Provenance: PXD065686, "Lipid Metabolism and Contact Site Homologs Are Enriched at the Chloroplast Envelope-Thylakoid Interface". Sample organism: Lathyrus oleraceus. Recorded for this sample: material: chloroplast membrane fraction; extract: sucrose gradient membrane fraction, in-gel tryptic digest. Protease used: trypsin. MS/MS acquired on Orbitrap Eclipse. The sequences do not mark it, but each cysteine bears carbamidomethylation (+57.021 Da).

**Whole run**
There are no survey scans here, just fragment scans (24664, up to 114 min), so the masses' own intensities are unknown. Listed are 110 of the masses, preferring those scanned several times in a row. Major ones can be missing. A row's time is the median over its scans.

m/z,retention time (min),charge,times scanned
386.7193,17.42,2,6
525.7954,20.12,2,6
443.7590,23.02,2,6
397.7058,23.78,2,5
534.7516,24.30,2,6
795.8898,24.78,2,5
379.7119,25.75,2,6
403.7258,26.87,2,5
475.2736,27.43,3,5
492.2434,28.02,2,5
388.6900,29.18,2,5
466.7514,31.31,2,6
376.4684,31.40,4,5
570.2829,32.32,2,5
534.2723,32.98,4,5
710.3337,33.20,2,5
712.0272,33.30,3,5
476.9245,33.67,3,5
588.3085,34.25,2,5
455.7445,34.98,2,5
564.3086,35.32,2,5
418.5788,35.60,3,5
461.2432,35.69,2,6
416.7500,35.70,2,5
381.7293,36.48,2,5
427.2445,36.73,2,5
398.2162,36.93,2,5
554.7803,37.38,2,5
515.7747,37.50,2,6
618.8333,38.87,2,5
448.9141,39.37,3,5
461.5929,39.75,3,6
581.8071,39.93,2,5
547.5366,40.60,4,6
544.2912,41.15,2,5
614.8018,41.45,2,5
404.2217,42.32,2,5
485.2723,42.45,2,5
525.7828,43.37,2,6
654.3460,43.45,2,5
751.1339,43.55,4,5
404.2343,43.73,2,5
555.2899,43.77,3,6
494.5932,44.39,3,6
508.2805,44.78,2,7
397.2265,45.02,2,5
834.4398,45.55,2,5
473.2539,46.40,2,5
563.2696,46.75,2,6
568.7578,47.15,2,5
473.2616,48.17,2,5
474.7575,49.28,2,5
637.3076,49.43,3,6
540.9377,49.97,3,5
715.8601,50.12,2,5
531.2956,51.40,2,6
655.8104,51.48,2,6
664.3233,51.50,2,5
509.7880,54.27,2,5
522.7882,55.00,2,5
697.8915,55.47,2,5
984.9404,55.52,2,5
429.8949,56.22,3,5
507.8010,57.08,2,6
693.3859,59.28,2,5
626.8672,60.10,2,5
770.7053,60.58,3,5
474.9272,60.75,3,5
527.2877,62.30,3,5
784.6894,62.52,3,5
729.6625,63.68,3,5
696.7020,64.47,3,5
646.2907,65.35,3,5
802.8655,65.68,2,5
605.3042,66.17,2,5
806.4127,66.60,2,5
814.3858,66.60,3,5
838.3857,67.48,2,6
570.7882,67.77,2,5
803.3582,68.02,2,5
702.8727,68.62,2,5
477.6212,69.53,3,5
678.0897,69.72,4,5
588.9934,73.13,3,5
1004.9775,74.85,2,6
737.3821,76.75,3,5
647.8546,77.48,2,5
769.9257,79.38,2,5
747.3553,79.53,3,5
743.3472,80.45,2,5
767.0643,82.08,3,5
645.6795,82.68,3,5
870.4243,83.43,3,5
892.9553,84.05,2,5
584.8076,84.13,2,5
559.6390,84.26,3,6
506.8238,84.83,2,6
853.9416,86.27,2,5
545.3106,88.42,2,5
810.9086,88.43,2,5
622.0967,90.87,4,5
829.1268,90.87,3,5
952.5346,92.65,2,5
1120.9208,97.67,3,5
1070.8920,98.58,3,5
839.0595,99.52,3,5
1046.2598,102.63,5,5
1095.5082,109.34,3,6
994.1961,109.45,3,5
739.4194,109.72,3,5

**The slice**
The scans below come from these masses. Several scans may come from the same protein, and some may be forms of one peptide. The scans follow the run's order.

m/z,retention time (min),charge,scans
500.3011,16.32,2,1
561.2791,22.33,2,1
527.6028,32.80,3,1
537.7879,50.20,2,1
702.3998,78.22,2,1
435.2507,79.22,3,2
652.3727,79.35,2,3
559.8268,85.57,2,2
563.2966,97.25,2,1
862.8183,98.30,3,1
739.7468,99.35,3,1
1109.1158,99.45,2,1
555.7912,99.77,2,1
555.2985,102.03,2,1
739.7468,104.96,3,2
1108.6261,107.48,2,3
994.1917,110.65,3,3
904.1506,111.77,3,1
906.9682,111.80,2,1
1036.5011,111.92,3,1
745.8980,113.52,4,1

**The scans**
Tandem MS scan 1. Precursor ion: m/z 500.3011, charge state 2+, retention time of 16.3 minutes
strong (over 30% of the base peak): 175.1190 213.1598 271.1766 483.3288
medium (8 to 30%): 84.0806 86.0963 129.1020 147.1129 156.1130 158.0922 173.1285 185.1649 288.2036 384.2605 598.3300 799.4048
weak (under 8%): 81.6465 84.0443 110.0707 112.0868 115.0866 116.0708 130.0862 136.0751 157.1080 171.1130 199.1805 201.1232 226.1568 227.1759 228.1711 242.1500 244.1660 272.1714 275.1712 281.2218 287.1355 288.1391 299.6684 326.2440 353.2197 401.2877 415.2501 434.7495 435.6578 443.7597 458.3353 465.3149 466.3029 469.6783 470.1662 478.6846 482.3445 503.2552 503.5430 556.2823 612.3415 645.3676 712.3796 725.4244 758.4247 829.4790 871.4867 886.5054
Peak identities: 147.1129 is y1, 275.1712 is y3, 645.3676 is y6, 415.2501 is y8^2, 886.5054 is y9, 443.7597 is y9^2, 171.1130 is b2, 242.1500 is b3, 725.4244 is b7, 129.1020 is y1-18, 130.0862 is y1-17, 201.1232 is y2-17, 84.0806 is immonium K-17, 86.0963 is immonium L/I, 112.0868 is immonium R-17
Possible peptides:
1. IGAIVRN(+0.98)GAK [moderate]
From: Protein RETICULATA-RELATED 4 (KIW84_074924, A0A9D5A168), if the peptide is right

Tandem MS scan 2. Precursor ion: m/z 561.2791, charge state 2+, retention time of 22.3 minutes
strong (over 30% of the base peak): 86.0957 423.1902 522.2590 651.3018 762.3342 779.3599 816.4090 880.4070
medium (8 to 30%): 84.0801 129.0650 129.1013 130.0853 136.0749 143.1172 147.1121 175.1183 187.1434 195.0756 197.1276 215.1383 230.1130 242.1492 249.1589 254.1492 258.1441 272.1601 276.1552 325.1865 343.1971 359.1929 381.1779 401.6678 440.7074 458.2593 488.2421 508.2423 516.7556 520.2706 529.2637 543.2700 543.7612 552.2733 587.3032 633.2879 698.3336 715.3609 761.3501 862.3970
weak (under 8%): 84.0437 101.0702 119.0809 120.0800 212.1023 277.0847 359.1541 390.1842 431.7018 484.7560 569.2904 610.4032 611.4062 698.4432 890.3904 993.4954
Peak identities: 147.1121 is y1, 276.1552 is y2, 423.1902 is y3, 522.2590 is y4, 651.3018 is y5, 779.3599 is y6, 390.1842 is y6^2, 880.4070 is y7, 440.7074 is y7^2, 993.4954 is y8, 129.0650 is b2, 242.1492 is b3, 343.1971 is b4, 129.1013 is y1-18, 130.0853 is y1-17, 258.1441 is y2-18, 359.1929 is y3-64, 458.2593 is y4-64, 587.3032 is y5-64, 633.2879 is y5-18, 715.3609 is y6-64, 761.3501 is y6-18, 762.3342 is y6-17, 381.1779 is y6-18^2, 816.4090 is y7-64, 862.3970 is y7-18, 431.7018 is y7-18^2, 488.2421 is y8-18^2, 516.7556 is y9-18^2, 325.1865 is b4-18, 101.0702 is a2, 552.2733 is parent-18^2, 187.1434 is internal LT-28, 197.1276 is internal LT-18, 212.1023 is internal TQ-18, 215.1383 is internal LT, 230.1130 is internal TQ, 254.1492 is internal GLT-18, 272.1601 is internal GLT, 277.0847 is internal M(+15.99)E, 359.1541 is internal TQE, 84.0437 is immonium E-18, 84.0801 is immonium K-17, 86.0957 is immonium L/I
Possible peptides:
1. AGLTQEVM(+15.99)EK [very strong]
From: CRM domain-containing protein (KIW84_010981, A0A9D4YLA9)

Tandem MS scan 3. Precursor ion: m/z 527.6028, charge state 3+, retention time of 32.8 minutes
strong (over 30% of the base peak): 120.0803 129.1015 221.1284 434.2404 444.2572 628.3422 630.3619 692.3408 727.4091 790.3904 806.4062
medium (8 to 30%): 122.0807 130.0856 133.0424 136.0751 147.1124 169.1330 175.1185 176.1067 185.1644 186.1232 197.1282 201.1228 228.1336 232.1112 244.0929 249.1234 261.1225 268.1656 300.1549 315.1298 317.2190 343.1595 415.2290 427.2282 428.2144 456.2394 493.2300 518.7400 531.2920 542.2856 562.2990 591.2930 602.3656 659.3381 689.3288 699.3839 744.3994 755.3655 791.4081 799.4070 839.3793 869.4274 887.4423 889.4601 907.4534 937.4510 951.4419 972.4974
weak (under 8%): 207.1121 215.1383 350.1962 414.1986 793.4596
Peak identities: 175.1185 is y1, 444.2572 is y4, 591.2930 is y5, 692.3408 is y6, 791.4081 is y7, 951.4419 is y8, 434.2404 is b4, 531.2920 is b5, 630.3619 is b6, 790.3904 is b7, 889.4601 is b8, 427.2282 is y4-17, 628.3422 is y6-64, 727.4091 is y7-64, 887.4423 is y8-64, 972.4974 is b9-18, 602.3656 is a6, 268.1656 is internal APV, 133.0424 is immonium C(cam), 136.0751 is immonium Y
Possible peptides:
1. KAYAPVCVTM(+15.99)PTAR [very strong]
From: Photosystem II 5 kDa protein, chloroplastic (KIW84_074848, A0A9D4VSA9)

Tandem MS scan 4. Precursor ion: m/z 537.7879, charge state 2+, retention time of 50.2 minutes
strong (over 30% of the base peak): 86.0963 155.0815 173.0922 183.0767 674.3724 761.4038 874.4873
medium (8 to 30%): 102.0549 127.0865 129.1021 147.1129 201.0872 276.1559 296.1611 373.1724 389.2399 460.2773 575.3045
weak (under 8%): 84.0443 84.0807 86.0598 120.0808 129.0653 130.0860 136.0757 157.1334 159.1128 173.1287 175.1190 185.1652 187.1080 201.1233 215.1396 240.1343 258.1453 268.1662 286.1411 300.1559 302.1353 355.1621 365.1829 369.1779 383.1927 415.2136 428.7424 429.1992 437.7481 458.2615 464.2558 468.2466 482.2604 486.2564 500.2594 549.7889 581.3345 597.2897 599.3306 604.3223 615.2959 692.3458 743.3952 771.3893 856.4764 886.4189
Peak identities: 147.1129 is y1, 276.1559 is y2, 389.2399 is y3, 761.4038 is y7, 874.4873 is y8, 437.7481 is y8^2, 201.0872 is b2, 486.2564 is b5, 129.1021 is y1-18, 130.0860 is y1-17, 258.1453 is y2-18, 743.3952 is y7-18, 856.4764 is y8-18, 428.7424 is y8-18^2, 183.0767 is b2-18, 296.1611 is b3-18, 468.2466 is b5-18, 173.0922 is a2, 458.2615 is a5, 215.1396 is internal LT, 373.1724 is internal TAAE, 84.0443 is immonium E-18, 84.0807 is immonium K-17, 86.0963 is immonium L/I, 102.0549 is immonium E
Possible peptides:
1. AELTAAEIEK [strong]
2. AELTAEAIEK [very weak]
From: a variant or close relative of Protein RETICULATA-RELATED 4 (KIW84_074924, A0A9D5A168)

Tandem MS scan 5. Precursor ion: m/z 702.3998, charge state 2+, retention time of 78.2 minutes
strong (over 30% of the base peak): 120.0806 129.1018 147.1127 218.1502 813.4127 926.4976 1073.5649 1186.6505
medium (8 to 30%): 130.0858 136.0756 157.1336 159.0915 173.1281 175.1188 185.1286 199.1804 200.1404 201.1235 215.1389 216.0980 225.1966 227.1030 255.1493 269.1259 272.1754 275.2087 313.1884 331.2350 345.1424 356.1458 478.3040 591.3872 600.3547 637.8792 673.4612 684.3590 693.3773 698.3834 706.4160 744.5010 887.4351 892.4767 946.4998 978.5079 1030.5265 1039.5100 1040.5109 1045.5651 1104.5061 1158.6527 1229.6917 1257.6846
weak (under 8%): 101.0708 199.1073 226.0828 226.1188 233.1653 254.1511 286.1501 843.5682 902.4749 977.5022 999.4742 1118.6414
Peak identities: 147.1127 is y1, 218.1502 is y2, 331.2350 is y3, 478.3040 is y4, 591.3872 is y5, 706.4160 is y6, 892.4767 is y8, 1118.6414 is y10, 637.8792 is y11^2, 286.1501 is b2, 698.3834 is b6, 813.4127 is b7, 926.4976 is b8, 1073.5649 is b9, 1186.6505 is b10, 1257.6846 is b11, 129.1018 is y1-18, 130.0858 is y1-17, 200.1404 is y2-18, 201.1235 is y2-17, 269.1259 is b2-17, 1045.5651 is a9, 1158.6527 is a10, 1229.6917 is a11, 157.1336 is internal LA-28, 185.1286 is internal LA, 120.0806 is immonium F
Possible peptides:
1. ERLLADDLFLAK [very strong]
From: Protein RETICULATA-RELATED 4 (KIW84_074924, A0A9D5A168)

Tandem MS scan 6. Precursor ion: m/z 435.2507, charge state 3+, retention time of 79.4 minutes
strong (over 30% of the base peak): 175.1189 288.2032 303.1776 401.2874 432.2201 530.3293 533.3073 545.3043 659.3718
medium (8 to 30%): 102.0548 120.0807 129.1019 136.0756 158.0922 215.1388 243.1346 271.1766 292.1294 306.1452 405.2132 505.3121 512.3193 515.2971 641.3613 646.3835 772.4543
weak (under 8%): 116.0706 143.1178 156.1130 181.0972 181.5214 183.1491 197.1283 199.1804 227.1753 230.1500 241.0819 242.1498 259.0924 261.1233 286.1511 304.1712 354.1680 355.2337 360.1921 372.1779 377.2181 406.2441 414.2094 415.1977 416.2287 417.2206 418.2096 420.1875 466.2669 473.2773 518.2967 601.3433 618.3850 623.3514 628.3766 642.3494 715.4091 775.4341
Peak identities: 175.1189 is y1, 303.1776 is y2, 432.2201 is y3, 545.3043 is y4, 715.4091 is y6, 292.1294 is b2, 405.2132 is b3, 518.2967 is b4, 158.0922 is y1-17, 286.1511 is y2-17, 414.2094 is y3-18, 415.1977 is y3-17, 641.3613 is y5-17, 377.2181 is a3, 242.1498 is internal LAG, 355.2337 is internal QIL, 102.0548 is immonium E, 136.0756 is immonium Y
Possible peptides:
1. YQILAGIIEQR [very strong]
From: Protein RETICULATA-RELATED 4 (KIW84_074924, A0A9D5A168)

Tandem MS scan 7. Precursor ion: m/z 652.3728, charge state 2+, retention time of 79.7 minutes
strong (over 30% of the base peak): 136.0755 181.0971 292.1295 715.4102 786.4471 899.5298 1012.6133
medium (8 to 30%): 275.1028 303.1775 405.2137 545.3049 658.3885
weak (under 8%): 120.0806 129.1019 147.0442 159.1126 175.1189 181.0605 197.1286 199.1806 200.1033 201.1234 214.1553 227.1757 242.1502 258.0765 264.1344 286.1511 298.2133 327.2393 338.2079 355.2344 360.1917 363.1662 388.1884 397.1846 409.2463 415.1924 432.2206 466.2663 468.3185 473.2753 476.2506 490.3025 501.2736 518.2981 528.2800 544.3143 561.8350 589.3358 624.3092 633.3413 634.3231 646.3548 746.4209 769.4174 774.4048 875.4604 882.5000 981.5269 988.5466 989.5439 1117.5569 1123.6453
Same neutral mass as scan 6, at another charge and at about the same time. The peaks in common include scan 6's b2, b3, b4, y1, y2, y3, y4 and y6.
Peak identities: 175.1189 is y1, 303.1775 is y2, 432.2206 is y3, 545.3049 is y4, 658.3885 is y5, 715.4102 is y6, 786.4471 is y7, 899.5298 is y8, 1012.6133 is y9, 292.1295 is b2, 405.2137 is b3, 518.2981 is b4, 589.3358 is b5, 646.3548 is b6, 286.1511 is y2-17, 415.1924 is y3-17, 528.2800 is y4-17, 769.4174 is y7-17, 882.5000 is y8-17, 1123.6453 is y10-17, 561.8350 is y10-18^2, 275.1028 is b2-17, 388.1884 is b3-17, 501.2736 is b4-17, 264.1344 is a2, 490.3025 is a4, 199.1806 is internal IL-28, 214.1553 is internal QI-28, 227.1757 is internal IL, 242.1502 is internal QI, 298.2133 is internal ILA, 355.2344 is internal QIL, 136.0755 is immonium Y
Possible peptides:
1. YQILAGIIEQR [very strong]
From: Protein RETICULATA-RELATED 4 (KIW84_074924, A0A9D5A168)

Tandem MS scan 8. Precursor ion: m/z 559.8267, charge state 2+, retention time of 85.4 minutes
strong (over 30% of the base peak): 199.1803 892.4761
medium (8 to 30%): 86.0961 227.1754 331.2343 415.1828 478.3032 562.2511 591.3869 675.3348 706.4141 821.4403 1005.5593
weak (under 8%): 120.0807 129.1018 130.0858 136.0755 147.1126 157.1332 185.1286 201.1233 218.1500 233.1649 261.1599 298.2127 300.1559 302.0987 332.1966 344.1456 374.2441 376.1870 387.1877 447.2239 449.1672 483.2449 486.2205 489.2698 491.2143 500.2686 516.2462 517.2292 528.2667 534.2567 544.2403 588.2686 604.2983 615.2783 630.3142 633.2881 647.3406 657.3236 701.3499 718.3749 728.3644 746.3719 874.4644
Against scan 5, this peptide measures about 285.15 Da lighter. Shared peaks include that scan's y1, y2, y3, y4, y5, y6 and y8. Moved by the same mass: scan 5's b7 to 528.2667 (b5 here).
Peak identities: 147.1126 is y1, 218.1500 is y2, 331.2343 is y3, 478.3032 is y4, 591.3869 is y5, 706.4141 is y6, 821.4403 is y7, 892.4761 is y8, 1005.5593 is y9, 227.1754 is b2, 298.2127 is b3, 528.2667 is b5, 129.1018 is y1-18, 130.0858 is y1-17, 201.1233 is y2-17, 874.4644 is y8-18, 199.1803 is a2, 500.2686 is a5, 157.1332 is internal LA-28, 185.1286 is internal LA, 233.1649 is internal LF-28, 261.1599 is internal LF, 300.1559 is internal LAD, 302.0987 is internal ADD, 332.1966 is internal FLA, 344.1456 is internal DDL, 374.2441 is internal LFL, 376.1870 is internal DLF, 415.1828 is internal LADD, 489.2698 is internal DLFL, 491.2143 is internal DDLF, 86.0961 is immonium L/I, 120.0807 is immonium F
Possible peptides:
1. LLADDLFLAK [very strong]
From: Protein RETICULATA-RELATED 4 (KIW84_074924, A0A9D5A168)

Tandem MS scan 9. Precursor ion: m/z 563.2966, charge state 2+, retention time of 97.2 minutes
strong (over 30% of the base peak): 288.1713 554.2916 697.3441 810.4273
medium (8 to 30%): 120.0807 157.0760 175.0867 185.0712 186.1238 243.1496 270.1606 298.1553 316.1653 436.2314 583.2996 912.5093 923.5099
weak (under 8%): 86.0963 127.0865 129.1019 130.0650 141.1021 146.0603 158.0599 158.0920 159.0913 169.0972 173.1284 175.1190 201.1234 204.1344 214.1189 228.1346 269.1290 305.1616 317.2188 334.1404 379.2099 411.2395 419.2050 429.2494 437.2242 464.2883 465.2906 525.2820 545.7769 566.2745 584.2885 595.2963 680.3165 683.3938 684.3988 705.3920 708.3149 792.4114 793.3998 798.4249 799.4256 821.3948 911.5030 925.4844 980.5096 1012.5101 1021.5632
Peak identities: 175.1190 is y1, 379.2099 is y3, 436.2314 is y4, 583.2996 is y5, 697.3441 is y6, 810.4273 is y7, 923.5099 is y8, 316.1653 is b2, 429.2494 is b3, 158.0920 is y1-17, 305.1616 is y2-17, 419.2050 is y4-17, 566.2745 is y5-17, 680.3165 is y6-17, 793.3998 is y7-17, 298.1553 is b2-18, 411.2395 is b3-18, 525.2820 is b4-18, 175.0867 is a1, 288.1713 is a2, 554.2916 is parent-18^2, 228.1346 is internal LN, 86.0963 is immonium L/I, 120.0807 is immonium F, 159.0913 is immonium W
Possible peptides:
1. W(+15.99)LLNFGGFR [strong]
From: Protein RETICULATA-RELATED 4 (KIW84_074924, A0A9D5A168)

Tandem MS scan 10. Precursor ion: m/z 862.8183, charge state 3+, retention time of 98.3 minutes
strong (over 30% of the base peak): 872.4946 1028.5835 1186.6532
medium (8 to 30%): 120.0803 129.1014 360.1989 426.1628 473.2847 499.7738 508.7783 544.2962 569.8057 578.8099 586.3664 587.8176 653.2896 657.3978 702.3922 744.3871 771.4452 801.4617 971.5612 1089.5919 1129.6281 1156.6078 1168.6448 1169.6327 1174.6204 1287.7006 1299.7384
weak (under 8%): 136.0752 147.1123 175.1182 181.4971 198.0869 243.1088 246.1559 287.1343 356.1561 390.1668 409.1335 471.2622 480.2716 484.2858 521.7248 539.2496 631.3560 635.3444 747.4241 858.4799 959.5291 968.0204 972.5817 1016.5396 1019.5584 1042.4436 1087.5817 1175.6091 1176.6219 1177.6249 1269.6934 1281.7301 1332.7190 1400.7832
Peak identities: 175.1182 is y1, 246.1559 is y2, 360.1989 is y3, 473.2847 is y4, 586.3664 is y5, 657.3978 is y6, 771.4452 is y7, 872.4946 is y8, 971.5612 is y9, 1028.5835 is y10, 1129.6281 is y11, 1186.6532 is y12, 1299.7384 is y13, 243.1088 is b3, 484.2858 is b5, 631.3560 is b6, 702.3922 is b7, 801.4617 is b8, 858.4799 is b9, 959.5291 is b10, 480.2716 is b10^2, 1016.5396 is b11, 508.7783 is b11^2, 1087.5817 is b12, 544.2962 is b12^2, 1174.6204 is b13, 587.8176 is b13^2, 1287.7006 is b14, 1400.7832 is b15, 1168.6448 is y12-18, 1169.6327 is y12-17, 1281.7301 is y13-18, 471.2622 is b10-18^2, 499.7738 is b11-18^2, 1156.6078 is b13-18, 578.8099 is b13-18^2, 1269.6934 is b14-18, 635.3444 is b14-18^2, 287.1343 is internal TNA, 120.0803 is immonium F
Possible peptides:
1. NGAKLFAVGTGASLIGTGVTNALINAR [very strong]
From: Protein RETICULATA-RELATED 4 (KIW84_074924, A0A9D5A168)

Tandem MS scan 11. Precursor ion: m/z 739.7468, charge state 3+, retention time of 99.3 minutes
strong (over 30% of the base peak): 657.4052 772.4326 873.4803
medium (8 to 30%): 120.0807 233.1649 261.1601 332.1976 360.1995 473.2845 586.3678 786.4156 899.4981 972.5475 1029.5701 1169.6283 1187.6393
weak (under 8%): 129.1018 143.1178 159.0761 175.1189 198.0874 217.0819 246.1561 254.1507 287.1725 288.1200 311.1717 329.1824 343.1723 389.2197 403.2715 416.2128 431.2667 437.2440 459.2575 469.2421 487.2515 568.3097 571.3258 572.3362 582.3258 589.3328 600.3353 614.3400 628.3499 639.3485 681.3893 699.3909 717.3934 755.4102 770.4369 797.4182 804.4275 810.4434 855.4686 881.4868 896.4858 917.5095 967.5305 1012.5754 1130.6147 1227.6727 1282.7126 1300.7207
Compared with scan 10, this peptide measures about 369.21 Da lighter. Shared peaks include that scan's y1, y2, y3, y4, y5 and y6.
Peak identities: 175.1189 is y1, 246.1561 is y2, 360.1995 is y3, 473.2845 is y4, 586.3678 is y5, 657.4052 is y6, 772.4326 is y7, 873.4803 is y8, 437.2440 is y8^2, 972.5475 is y9, 1029.5701 is y10, 1130.6147 is y11, 1187.6393 is y12, 1300.7207 is y13, 261.1601 is b2, 332.1976 is b3, 431.2667 is b4, 589.3328 is b6, 717.3934 is b8, 804.4275 is b9, 917.5095 is b10, 343.1723 is y3-17, 755.4102 is y7-17, 855.4686 is y8-18, 1169.6283 is y12-18, 1282.7126 is y13-18, 571.3258 is b6-18, 628.3499 is b7-18, 786.4156 is b9-18, 899.4981 is b10-18, 1012.5754 is b11-18, 1227.6727 is b14-18, 233.1649 is a2, 403.2715 is a4, 159.0761 is internal GT, 217.0819 is internal TN(+0.98), 288.1200 is internal TN(+0.98)A, 329.1824 is internal AVGT, 120.0807 is immonium F
Possible peptides:
1. LFAVGTGASLIGTGVTN(+0.98)ALINAR [very strong]
From: Protein RETICULATA-RELATED 4 (KIW84_074924, A0A9D5A168)

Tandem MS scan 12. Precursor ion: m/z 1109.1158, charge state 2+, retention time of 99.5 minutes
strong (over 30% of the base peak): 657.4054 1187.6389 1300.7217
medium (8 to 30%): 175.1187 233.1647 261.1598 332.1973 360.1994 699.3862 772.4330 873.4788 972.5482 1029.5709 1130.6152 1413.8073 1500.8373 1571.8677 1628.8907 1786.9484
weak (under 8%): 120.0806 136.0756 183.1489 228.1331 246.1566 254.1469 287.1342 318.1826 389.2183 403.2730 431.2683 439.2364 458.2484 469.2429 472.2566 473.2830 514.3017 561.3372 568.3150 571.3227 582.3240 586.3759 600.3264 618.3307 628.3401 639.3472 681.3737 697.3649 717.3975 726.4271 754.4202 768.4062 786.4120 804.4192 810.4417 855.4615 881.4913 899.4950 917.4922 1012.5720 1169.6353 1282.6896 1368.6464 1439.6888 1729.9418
Same neutral mass as scan 11, in a different charge state and at about the same time. Recurring here: scan 11's y6, y7, y8, y9, y10, y11, y12 and y13.
Peak identities: 175.1187 is y1, 246.1566 is y2, 360.1994 is y3, 473.2830 is y4, 657.4054 is y6, 772.4330 is y7, 873.4788 is y8, 972.5482 is y9, 1029.5709 is y10, 1130.6152 is y11, 1187.6389 is y12, 1300.7217 is y13, 1413.8073 is y14, 1500.8373 is y15, 1571.8677 is y16, 1628.8907 is y17, 1729.9418 is y18, 1786.9484 is y19, 261.1598 is b2, 332.1973 is b3, 431.2683 is b4, 717.3975 is b8, 804.4192 is b9, 855.4615 is y8-18, 1169.6353 is y12-18, 571.3227 is b6-18, 628.3401 is b7-18, 699.3862 is b8-18, 786.4120 is b9-18, 899.4950 is b10-18, 1012.5720 is b11-18, 233.1647 is a2, 403.2730 is a4, 228.1331 is internal IN, 287.1342 is internal GTGA, 318.1826 is internal FAV, 120.0806 is immonium F
Possible peptides:
1. LFAVGTGASLIGTGVTN(+0.98)ALINAR [very strong]
From: Protein RETICULATA-RELATED 4 (KIW84_074924, A0A9D5A168)

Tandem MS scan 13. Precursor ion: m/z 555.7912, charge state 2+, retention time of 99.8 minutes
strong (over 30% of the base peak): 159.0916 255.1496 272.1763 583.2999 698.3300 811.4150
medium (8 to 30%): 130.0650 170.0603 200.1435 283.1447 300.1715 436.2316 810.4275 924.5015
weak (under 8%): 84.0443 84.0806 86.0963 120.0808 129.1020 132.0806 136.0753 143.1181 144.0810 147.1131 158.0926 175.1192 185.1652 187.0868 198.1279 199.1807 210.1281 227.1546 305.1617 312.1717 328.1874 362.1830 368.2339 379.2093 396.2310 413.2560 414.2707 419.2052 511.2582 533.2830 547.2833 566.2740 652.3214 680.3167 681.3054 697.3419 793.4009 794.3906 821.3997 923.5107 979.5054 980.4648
Compared with scan 9, the neutral mass is about 15.01 Da lighter. The peaks in common include scan 9's y1, y3, y4 and y5.
Peak identities: 175.1192 is y1, 379.2093 is y3, 436.2316 is y4, 583.2999 is y5, 698.3300 is y6, 811.4150 is y7, 924.5015 is y8, 300.1715 is b2, 413.2560 is b3, 158.0926 is y1-17, 305.1617 is y2-17, 362.1830 is y3-17, 419.2052 is y4-17, 566.2740 is y5-17, 681.3054 is y6-17, 794.3906 is y7-17, 511.2582 is b4-17, 272.1763 is a2, 547.2833 is parent-17^2, 86.0963 is immonium L/I, 120.0808 is immonium F, 159.0916 is immonium W
Possible peptides:
1. WLLN(+0.98)FGGFR [very strong]
From: Protein RETICULATA-RELATED 4 (KIW84_074924, A0A9D5A168)

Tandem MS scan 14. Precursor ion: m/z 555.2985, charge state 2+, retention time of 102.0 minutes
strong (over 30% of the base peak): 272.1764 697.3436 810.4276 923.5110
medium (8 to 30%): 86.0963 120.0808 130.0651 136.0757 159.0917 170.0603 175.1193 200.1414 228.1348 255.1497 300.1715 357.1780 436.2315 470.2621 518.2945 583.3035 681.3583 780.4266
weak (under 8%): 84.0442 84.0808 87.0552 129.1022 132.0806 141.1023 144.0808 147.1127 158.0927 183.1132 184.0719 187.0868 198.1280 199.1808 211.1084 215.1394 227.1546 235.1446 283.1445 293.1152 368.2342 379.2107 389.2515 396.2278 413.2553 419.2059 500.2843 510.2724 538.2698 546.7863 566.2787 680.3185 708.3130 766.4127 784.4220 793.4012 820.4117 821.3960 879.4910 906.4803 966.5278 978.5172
Against scan 13, the neutral mass is about 0.99 Da lighter. Shared peaks include that scan's b2, b3, y1, y3, y4 and y5. Moved by the same mass: that scan's y6 to 697.3436, y7 to 810.4276, y8 to 923.5110.
Peak identities: 175.1193 is y1, 379.2107 is y3, 436.2315 is y4, 583.3035 is y5, 697.3436 is y6, 810.4276 is y7, 923.5110 is y8, 300.1715 is b2, 413.2553 is b3, 158.0927 is y1-17, 419.2059 is y4-17, 566.2787 is y5-17, 680.3185 is y6-17, 793.4012 is y7-17, 906.4803 is y8-17, 510.2724 is b4-17, 272.1764 is a2, 546.7863 is parent-17^2, 200.1414 is internal LN-28, 228.1348 is internal LN, 86.0963 is immonium L/I, 87.0552 is immonium N, 120.0808 is immonium F, 159.0917 is immonium W
Possible peptides:
1. WLLNFGGFR [very strong]
From: Protein RETICULATA-RELATED 4 (KIW84_074924, A0A9D5A168)

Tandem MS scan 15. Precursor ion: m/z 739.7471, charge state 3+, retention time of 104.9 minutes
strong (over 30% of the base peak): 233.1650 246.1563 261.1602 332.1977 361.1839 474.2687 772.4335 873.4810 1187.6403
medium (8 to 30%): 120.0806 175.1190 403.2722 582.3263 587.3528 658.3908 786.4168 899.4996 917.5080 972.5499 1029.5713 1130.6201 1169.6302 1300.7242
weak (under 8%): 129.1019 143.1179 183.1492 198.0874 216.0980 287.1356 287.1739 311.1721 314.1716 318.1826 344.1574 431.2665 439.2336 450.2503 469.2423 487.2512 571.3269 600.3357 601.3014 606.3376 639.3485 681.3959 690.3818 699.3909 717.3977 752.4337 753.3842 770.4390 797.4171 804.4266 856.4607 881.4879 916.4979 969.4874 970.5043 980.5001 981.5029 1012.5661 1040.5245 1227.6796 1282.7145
The same precursor as scan 11, but 6 min later. A modification may sit on another residue here, which would move the fragments between the two sites. Recurring here: that scan's y2, y7, y8, y9, y10, y11, y12 and y13.
Peak identities: 175.1190 is y1, 246.1563 is y2, 361.1839 is y3, 474.2687 is y4, 587.3528 is y5, 658.3908 is y6, 772.4335 is y7, 873.4810 is y8, 972.5499 is y9, 1029.5713 is y10, 1130.6201 is y11, 1187.6403 is y12, 1300.7242 is y13, 261.1602 is b2, 332.1977 is b3, 431.2665 is b4, 717.3977 is b8, 804.4266 is b9, 917.5080 is b10, 344.1574 is y3-17, 856.4607 is y8-17, 1169.6302 is y12-18, 1282.7145 is y13-18, 571.3269 is b6-18, 699.3909 is b8-18, 786.4168 is b9-18, 899.4996 is b10-18, 1227.6796 is b14-18, 233.1650 is a2, 403.2722 is a4, 198.0874 is internal TN-18, 216.0980 is internal TN, 287.1356 is internal TNA, 318.1826 is internal FAV, 120.0806 is immonium F
Possible peptides:
1. LFAVGTGASLIGTGVTNALIN(+0.98)AR [very strong]
From: Protein RETICULATA-RELATED 4 (KIW84_074924, A0A9D5A168)

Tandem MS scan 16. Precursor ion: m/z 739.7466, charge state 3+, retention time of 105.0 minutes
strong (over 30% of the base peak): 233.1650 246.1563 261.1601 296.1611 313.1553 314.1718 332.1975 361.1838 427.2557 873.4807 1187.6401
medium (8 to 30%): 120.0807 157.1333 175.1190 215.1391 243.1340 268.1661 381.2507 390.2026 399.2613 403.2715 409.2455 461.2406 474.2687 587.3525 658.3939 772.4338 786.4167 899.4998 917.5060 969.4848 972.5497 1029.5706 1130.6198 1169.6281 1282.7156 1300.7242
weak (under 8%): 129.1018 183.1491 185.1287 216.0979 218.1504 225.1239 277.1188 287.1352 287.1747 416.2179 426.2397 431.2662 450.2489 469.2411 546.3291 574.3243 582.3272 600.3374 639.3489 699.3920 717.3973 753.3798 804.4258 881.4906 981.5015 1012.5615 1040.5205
Same precursor as scan 11, but 6 min later. A modification may sit on another residue here, which would move the fragments between the two sites. The peaks in common include scan 11's y2, y7, y8, y9, y10, y11, y12 and y13.
Peak identities: 175.1190 is y1, 246.1563 is y2, 361.1838 is y3, 474.2687 is y4, 587.3525 is y5, 658.3939 is y6, 772.4338 is y7, 873.4807 is y8, 972.5497 is y9, 1029.5706 is y10, 1130.6198 is y11, 1187.6401 is y12, 1300.7242 is y13, 261.1601 is b2, 332.1975 is b3, 431.2662 is b4, 717.3973 is b8, 804.4258 is b9, 917.5060 is b10, 1169.6281 is y12-18, 1282.7156 is y13-18, 786.4167 is b9-18, 899.4998 is b10-18, 233.1650 is a2, 403.2715 is a4, 157.1333 is internal AL-28, 185.1287 is internal AL, 216.0979 is internal TN, 287.1352 is internal TNA, 120.0807 is immonium F
Possible peptides:
1. LFAVGTGASLIGTGVTNALIN(+0.98)AR [very strong]
From: Protein RETICULATA-RELATED 4 (KIW84_074924, A0A9D5A168)

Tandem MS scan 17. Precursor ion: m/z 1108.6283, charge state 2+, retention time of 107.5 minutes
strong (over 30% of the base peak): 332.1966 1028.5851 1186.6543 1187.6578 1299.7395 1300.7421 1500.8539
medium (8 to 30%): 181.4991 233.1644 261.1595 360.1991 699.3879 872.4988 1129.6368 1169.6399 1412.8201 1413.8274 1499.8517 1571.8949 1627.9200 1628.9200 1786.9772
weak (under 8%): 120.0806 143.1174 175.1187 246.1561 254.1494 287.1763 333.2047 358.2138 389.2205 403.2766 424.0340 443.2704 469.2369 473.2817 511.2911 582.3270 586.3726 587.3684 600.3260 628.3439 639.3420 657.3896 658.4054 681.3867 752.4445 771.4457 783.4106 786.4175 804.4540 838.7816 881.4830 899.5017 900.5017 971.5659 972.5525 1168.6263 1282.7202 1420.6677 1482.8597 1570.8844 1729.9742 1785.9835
Relative to scan 12, this peptide measures about 0.97 Da lighter. The peaks in common include scan 12's b2, b3, y1, y2, y3 and y4. Shifted by that mass: scan 12's y7 to 771.4457, y8 to 872.4988, y9 to 971.5659, y10 to 1028.5851, y11 to 1129.6368.
Peak identities: 175.1187 is y1, 246.1561 is y2, 360.1991 is y3, 473.2817 is y4, 586.3726 is y5, 771.4457 is y7, 872.4988 is y8, 971.5659 is y9, 1028.5851 is y10, 1129.6368 is y11, 1186.6543 is y12, 1299.7395 is y13, 1412.8201 is y14, 1499.8517 is y15, 1570.8844 is y16, 1627.9200 is y17, 1785.9835 is y19, 261.1595 is b2, 332.1966 is b3, 1169.6399 is y12-17, 1282.7202 is y13-17, 628.3439 is b7-18, 699.3879 is b8-18, 786.4175 is b9-18, 899.5017 is b10-18, 233.1644 is a2, 120.0806 is immonium F, 1187.6578 is y12 isotope, 1300.7421 is y13 isotope, 1413.8274 is y14 isotope
Possible peptides:
1. LFAVGTGASLIGTGVTNALINAR [very strong]
From: Protein RETICULATA-RELATED 4 (KIW84_074924, A0A9D5A168)

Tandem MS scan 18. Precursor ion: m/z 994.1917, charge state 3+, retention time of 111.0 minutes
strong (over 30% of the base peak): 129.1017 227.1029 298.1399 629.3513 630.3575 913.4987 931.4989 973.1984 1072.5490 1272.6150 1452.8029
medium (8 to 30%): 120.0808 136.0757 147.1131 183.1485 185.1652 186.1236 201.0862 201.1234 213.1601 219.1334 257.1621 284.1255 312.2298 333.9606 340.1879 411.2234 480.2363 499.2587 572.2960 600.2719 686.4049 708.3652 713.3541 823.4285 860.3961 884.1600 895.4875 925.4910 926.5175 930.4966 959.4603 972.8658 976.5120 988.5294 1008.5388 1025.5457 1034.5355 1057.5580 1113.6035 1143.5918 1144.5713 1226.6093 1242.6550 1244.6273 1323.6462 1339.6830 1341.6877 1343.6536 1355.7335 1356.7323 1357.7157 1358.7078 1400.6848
Peak identities: 147.1131 is y1, 913.4987 is y9, 1113.6035 is y11, 1242.6550 is y12, 1355.7335 is y13, 1452.8029 is y14, 600.2719 is b5, 713.3541 is b6, 860.3961 is b7, 959.4603 is b8, 480.2363 is b8^2, 1072.5490 is b9, 1143.5918 is b10, 572.2960 is b10^2, 1272.6150 is b11, 1343.6536 is b12, 1400.6848 is b13, 1034.5355 is b19^2, 129.1017 is y1-18, 895.4875 is y9-18, 925.4910 is b17-18^2, 1025.5457 is b19-18^2, 1244.6273 is a11, 972.8658 is parent-64^3, 988.5294 is parent-17^3, 257.1621 is internal AGK, 284.1255 is internal PAD, 340.1879 is internal PLE, 1356.7323 is y13 isotope
Possible peptides:
1. NREEALM(+15.99)VLAEAGKPLESLPADLAEAVK [very strong]
From: Protein RETICULATA-RELATED 4 (KIW84_074924, A0A9D5A168)

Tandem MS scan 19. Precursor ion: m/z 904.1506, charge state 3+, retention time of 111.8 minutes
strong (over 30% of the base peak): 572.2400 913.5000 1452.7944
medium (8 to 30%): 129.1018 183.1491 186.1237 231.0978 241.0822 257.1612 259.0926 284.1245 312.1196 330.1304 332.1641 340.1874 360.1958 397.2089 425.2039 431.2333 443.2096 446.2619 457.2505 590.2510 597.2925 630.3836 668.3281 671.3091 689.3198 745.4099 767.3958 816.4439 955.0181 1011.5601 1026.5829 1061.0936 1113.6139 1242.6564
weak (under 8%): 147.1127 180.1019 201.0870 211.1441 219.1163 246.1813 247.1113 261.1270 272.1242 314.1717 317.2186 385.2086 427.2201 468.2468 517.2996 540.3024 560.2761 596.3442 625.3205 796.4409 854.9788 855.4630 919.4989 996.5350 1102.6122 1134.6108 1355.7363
Compared with scan 18, the neutral mass is about 270.12 Da lighter. The peaks in common include scan 18's y1, y9, y11, y12, y13 and y14.
Peak identities: 147.1127 is y1, 246.1813 is y2, 317.2186 is y3, 446.2619 is y4, 517.2996 is y5, 630.3836 is y6, 745.4099 is y7, 816.4439 is y8, 913.5000 is y9, 457.2505 is y9^2, 1026.5829 is y10, 1113.6139 is y11, 1242.6564 is y12, 1355.7363 is y13, 1452.7944 is y14, 854.9788 is y17^2, 919.4989 is y18^2, 955.0181 is y19^2, 1011.5601 is y20^2, 1061.0936 is y21^2, 1134.6108 is y22^2, 259.0926 is b2, 330.1304 is b3, 443.2096 is b4, 590.2510 is b5, 689.3198 is b6, 129.1018 is y1-18, 1102.6122 is y22-64^2, 241.0822 is b2-18, 312.1196 is b3-18, 425.2039 is b4-18, 572.2400 is b5-18, 625.3205 is b6-64, 671.3091 is b6-18, 231.0978 is a2, 183.1491 is internal PL-28, 186.1237 is internal GK, 201.0870 is internal EA, 211.1441 is internal PL, 219.1163 is internal M(+15.99)V-28, 247.1113 is internal M(+15.99)V, 257.1612 is internal AGK, 261.1270 is internal LM(+15.99), 272.1242 is internal AEA, 284.1245 is internal PAD, 314.1717 is internal EAL, 332.1641 is internal ALM(+15.99), 340.1874 is internal PLE, 360.1958 is internal LM(+15.99)V, 385.2086 is internal LAEA, 397.2089 is internal LPAD, 427.2201 is internal PLES, 431.2333 is internal ALM(+15.99)V, 468.2468 is internal PADLA, 540.3024 is internal PLESL, 597.2925 is internal PADLAE
Possible peptides:
1. EEALM(+15.99)VLAEAGKPLESLPADLAEAVK [strong]
From: Protein RETICULATA-RELATED 4 (KIW84_074924, A0A9D5A168)

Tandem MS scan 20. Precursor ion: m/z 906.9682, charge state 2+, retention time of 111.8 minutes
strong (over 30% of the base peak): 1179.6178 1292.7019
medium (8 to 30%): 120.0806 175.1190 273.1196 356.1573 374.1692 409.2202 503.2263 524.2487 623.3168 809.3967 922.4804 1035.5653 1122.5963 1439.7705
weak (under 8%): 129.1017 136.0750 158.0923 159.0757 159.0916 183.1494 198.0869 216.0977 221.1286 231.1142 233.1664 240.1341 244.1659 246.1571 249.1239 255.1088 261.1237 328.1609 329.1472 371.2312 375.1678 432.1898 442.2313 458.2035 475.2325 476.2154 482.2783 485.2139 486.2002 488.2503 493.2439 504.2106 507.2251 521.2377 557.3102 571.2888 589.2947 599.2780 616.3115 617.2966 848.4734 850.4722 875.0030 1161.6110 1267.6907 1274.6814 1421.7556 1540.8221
Peak identities: 175.1190 is y1, 246.1571 is y2, 409.2202 is y3, 524.2487 is y4, 623.3168 is y5, 809.3967 is y6, 922.4804 is y7, 1035.5653 is y8, 1122.5963 is y9, 1179.6178 is y10, 1292.7019 is y11, 1439.7705 is y12, 1540.8221 is y13, 159.0757 is b2, 273.1196 is b3, 374.1692 is b4, 521.2377 is b5, 158.0923 is y1-17, 507.2251 is y4-17, 1161.6110 is y10-18, 1274.6814 is y11-18, 1421.7556 is y12-18, 255.1088 is b3-18, 356.1573 is b4-18, 503.2263 is b5-18, 504.2106 is b5-17, 616.3115 is b6-18, 617.2966 is b6-17, 493.2439 is a5, 198.0869 is internal NT-18, 216.0977 is internal NT, 221.1286 is internal TF-28, 231.1142 is internal TF-18, 249.1239 is internal TF, 371.2312 is internal LGSL, 120.0806 is immonium F, 136.0750 is immonium Y, 159.0916 is immonium W
Possible peptides:
1. TGNTFLGSLLWVDYAR [very strong]
From: Protein RETICULATA-RELATED 4 (KIW84_074924, A0A9D5A168)

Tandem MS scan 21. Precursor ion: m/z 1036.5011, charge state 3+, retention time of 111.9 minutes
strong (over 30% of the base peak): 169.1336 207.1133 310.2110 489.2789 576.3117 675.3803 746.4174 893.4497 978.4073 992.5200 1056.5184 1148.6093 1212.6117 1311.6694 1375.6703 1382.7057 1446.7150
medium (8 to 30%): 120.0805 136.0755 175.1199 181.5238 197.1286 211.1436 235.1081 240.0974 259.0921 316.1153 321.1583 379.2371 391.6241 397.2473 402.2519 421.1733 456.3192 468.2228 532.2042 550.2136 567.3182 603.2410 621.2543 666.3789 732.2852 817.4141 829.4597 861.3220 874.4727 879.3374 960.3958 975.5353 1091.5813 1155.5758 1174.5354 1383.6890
Peak identities: 175.1199 is y1, 402.2519 is y3, 489.2789 is y4, 576.3117 is y5, 675.3803 is y6, 746.4174 is y7, 893.4497 is y8, 1056.5184 is y9, 1155.5758 is y10, 1212.6117 is y11, 1375.6703 is y12, 1446.7150 is y13, 235.1081 is b2, 421.1733 is b4, 550.2136 is b5, 621.2543 is b6, 879.3374 is b8, 978.4073 is b9, 1174.5354 is b11, 829.4597 is y8-64, 992.5200 is y9-64, 1091.5813 is y10-64, 1148.6093 is y11-64, 1311.6694 is y12-64, 1382.7057 is y13-64, 532.2042 is b5-18, 603.2410 is b6-18, 732.2852 is b7-18, 861.3220 is b8-18, 960.3958 is b9-18, 207.1133 is a2, 169.1336 is internal VP-28, 197.1286 is internal VP, 259.0921 is internal EE, 310.2110 is internal PVL, 316.1153 is internal ADE, 397.2473 is internal PVLS, 120.0805 is immonium F, 136.0755 is immonium Y
Possible peptides:
1. SFADEAEEVPVLSTSVAYGVYM(+15.99)AVSSNLR [very strong]
From: Protein RETICULATA-RELATED 4 (KIW84_074924, A0A9D5A168)

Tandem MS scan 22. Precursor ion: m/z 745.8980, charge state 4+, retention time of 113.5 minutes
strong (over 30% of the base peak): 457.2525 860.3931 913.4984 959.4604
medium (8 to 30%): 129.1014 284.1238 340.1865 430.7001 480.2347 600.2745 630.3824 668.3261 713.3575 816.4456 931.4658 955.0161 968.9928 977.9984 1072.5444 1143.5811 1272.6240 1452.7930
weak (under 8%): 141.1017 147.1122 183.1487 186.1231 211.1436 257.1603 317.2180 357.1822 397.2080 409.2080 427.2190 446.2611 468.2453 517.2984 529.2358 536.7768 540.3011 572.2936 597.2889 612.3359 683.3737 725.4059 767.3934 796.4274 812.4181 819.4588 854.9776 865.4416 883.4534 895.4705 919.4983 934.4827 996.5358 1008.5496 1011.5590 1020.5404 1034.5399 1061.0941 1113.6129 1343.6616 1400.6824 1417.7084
The same neutral mass as scan 18, in a different charge state, but 2 min later. The peaks in common include that scan's b11, b12, b13, b19^2, y1, y9, y11 and y14.
Peak identities: 147.1122 is y1, 317.2180 is y3, 446.2611 is y4, 517.2984 is y5, 630.3824 is y6, 816.4456 is y8, 913.4984 is y9, 457.2525 is y9^2, 1113.6129 is y11, 1452.7930 is y14, 819.4588 is y16^2, 854.9776 is y17^2, 919.4983 is y18^2, 955.0161 is y19^2, 1011.5590 is y20^2, 1061.0941 is y21^2, 529.2358 is b4, 600.2745 is b5, 713.3575 is b6, 357.1822 is b6^2, 860.3931 is b7, 430.7001 is b7^2, 959.4604 is b8, 480.2347 is b8^2, 1072.5444 is b9, 536.7768 is b9^2, 1143.5811 is b10, 572.2936 is b10^2, 1272.6240 is b11, 1343.6616 is b12, 1400.6824 is b13, 934.4827 is b17^2, 977.9984 is b18^2, 1034.5399 is b19^2, 129.1014 is y1-18, 1008.5496 is b9-64, 968.9928 is b18-18^2, 931.4658 is a8, 183.1487 is internal PL-28, 186.1231 is internal GK, 211.1436 is internal PL, 257.1603 is internal AGK, 284.1238 is internal PAD, 340.1865 is internal PLE, 397.2080 is internal LPAD, 427.2190 is internal PLES, 468.2453 is internal PADLA, 540.3011 is internal PLESL, 597.2889 is internal PADLAE
Possible peptides:
1. NREEALM(+15.99)VLAEAGKPLESLPADLAEAVK [very strong]
From: Protein RETICULATA-RELATED 4 (KIW84_074924, A0A9D5A168)

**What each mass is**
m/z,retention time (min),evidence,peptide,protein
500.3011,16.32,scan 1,IGAIVRN(+0.98)GAK (uncertain),"Protein RETICULATA-RELATED 4 (A0A9D5A168), if the peptide is right"
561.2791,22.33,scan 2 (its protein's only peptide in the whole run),AGLTQEVM(+15.99)EK,CRM domain-containing protein (A0A9D4YLA9) (rests on one peptide)
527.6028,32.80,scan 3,KAYAPVCVTM(+15.99)PTAR,"Photosystem II 5 kDa protein, chloroplastic (A0A9D4VSA9)"
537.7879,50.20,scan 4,AELTAAEIEK,a variant or close relative of Protein RETICULATA-RELATED 4 (A0A9D5A168)
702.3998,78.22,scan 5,ERLLADDLFLAK,Protein RETICULATA-RELATED 4 (A0A9D5A168)
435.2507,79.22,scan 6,YQILAGIIEQR,Protein RETICULATA-RELATED 4 (A0A9D5A168)
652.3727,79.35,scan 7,YQILAGIIEQR,Protein RETICULATA-RELATED 4 (A0A9D5A168)
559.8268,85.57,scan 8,LLADDLFLAK,Protein RETICULATA-RELATED 4 (A0A9D5A168)
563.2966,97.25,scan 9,W(+15.99)LLNFGGFR,Protein RETICULATA-RELATED 4 (A0A9D5A168)
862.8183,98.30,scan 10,NGAKLFAVGTGASLIGTGVTNALINAR,Protein RETICULATA-RELATED 4 (A0A9D5A168)
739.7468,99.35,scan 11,LFAVGTGASLIGTGVTN(+0.98)ALINAR,Protein RETICULATA-RELATED 4 (A0A9D5A168)
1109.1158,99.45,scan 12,LFAVGTGASLIGTGVTN(+0.98)ALINAR,Protein RETICULATA-RELATED 4 (A0A9D5A168)
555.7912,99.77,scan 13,WLLN(+0.98)FGGFR,Protein RETICULATA-RELATED 4 (A0A9D5A168)
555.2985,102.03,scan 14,WLLNFGGFR,Protein RETICULATA-RELATED 4 (A0A9D5A168)
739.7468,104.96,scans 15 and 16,LFAVGTGASLIGTGVTNALIN(+0.98)AR,Protein RETICULATA-RELATED 4 (A0A9D5A168)
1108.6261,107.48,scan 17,LFAVGTGASLIGTGVTNALINAR,Protein RETICULATA-RELATED 4 (A0A9D5A168)
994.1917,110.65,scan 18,NREEALM(+15.99)VLAEAGKPLESLPADLAEAVK,Protein RETICULATA-RELATED 4 (A0A9D5A168)
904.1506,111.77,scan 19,EEALM(+15.99)VLAEAGKPLESLPADLAEAVK,Protein RETICULATA-RELATED 4 (A0A9D5A168)
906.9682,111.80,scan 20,TGNTFLGSLLWVDYAR,Protein RETICULATA-RELATED 4 (A0A9D5A168)
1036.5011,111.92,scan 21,SFADEAEEVPVLSTSVAYGVYM(+15.99)AVSSNLR,Protein RETICULATA-RELATED 4 (A0A9D5A168)
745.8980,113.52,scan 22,NREEALM(+15.99)VLAEAGKPLESLPADLAEAVK,Protein RETICULATA-RELATED 4 (A0A9D5A168)

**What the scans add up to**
- Scans 4, 5, 6, 7, 8, 9, 10, 11, 12, 13, 14, 15, 16, 17, 18, 19, 20, 21 and 22: 11 peptides of Protein RETICULATA-RELATED 4 (KIW84_074924, A0A9D5A168) or of its close relatives. Scan 1 may belong here too.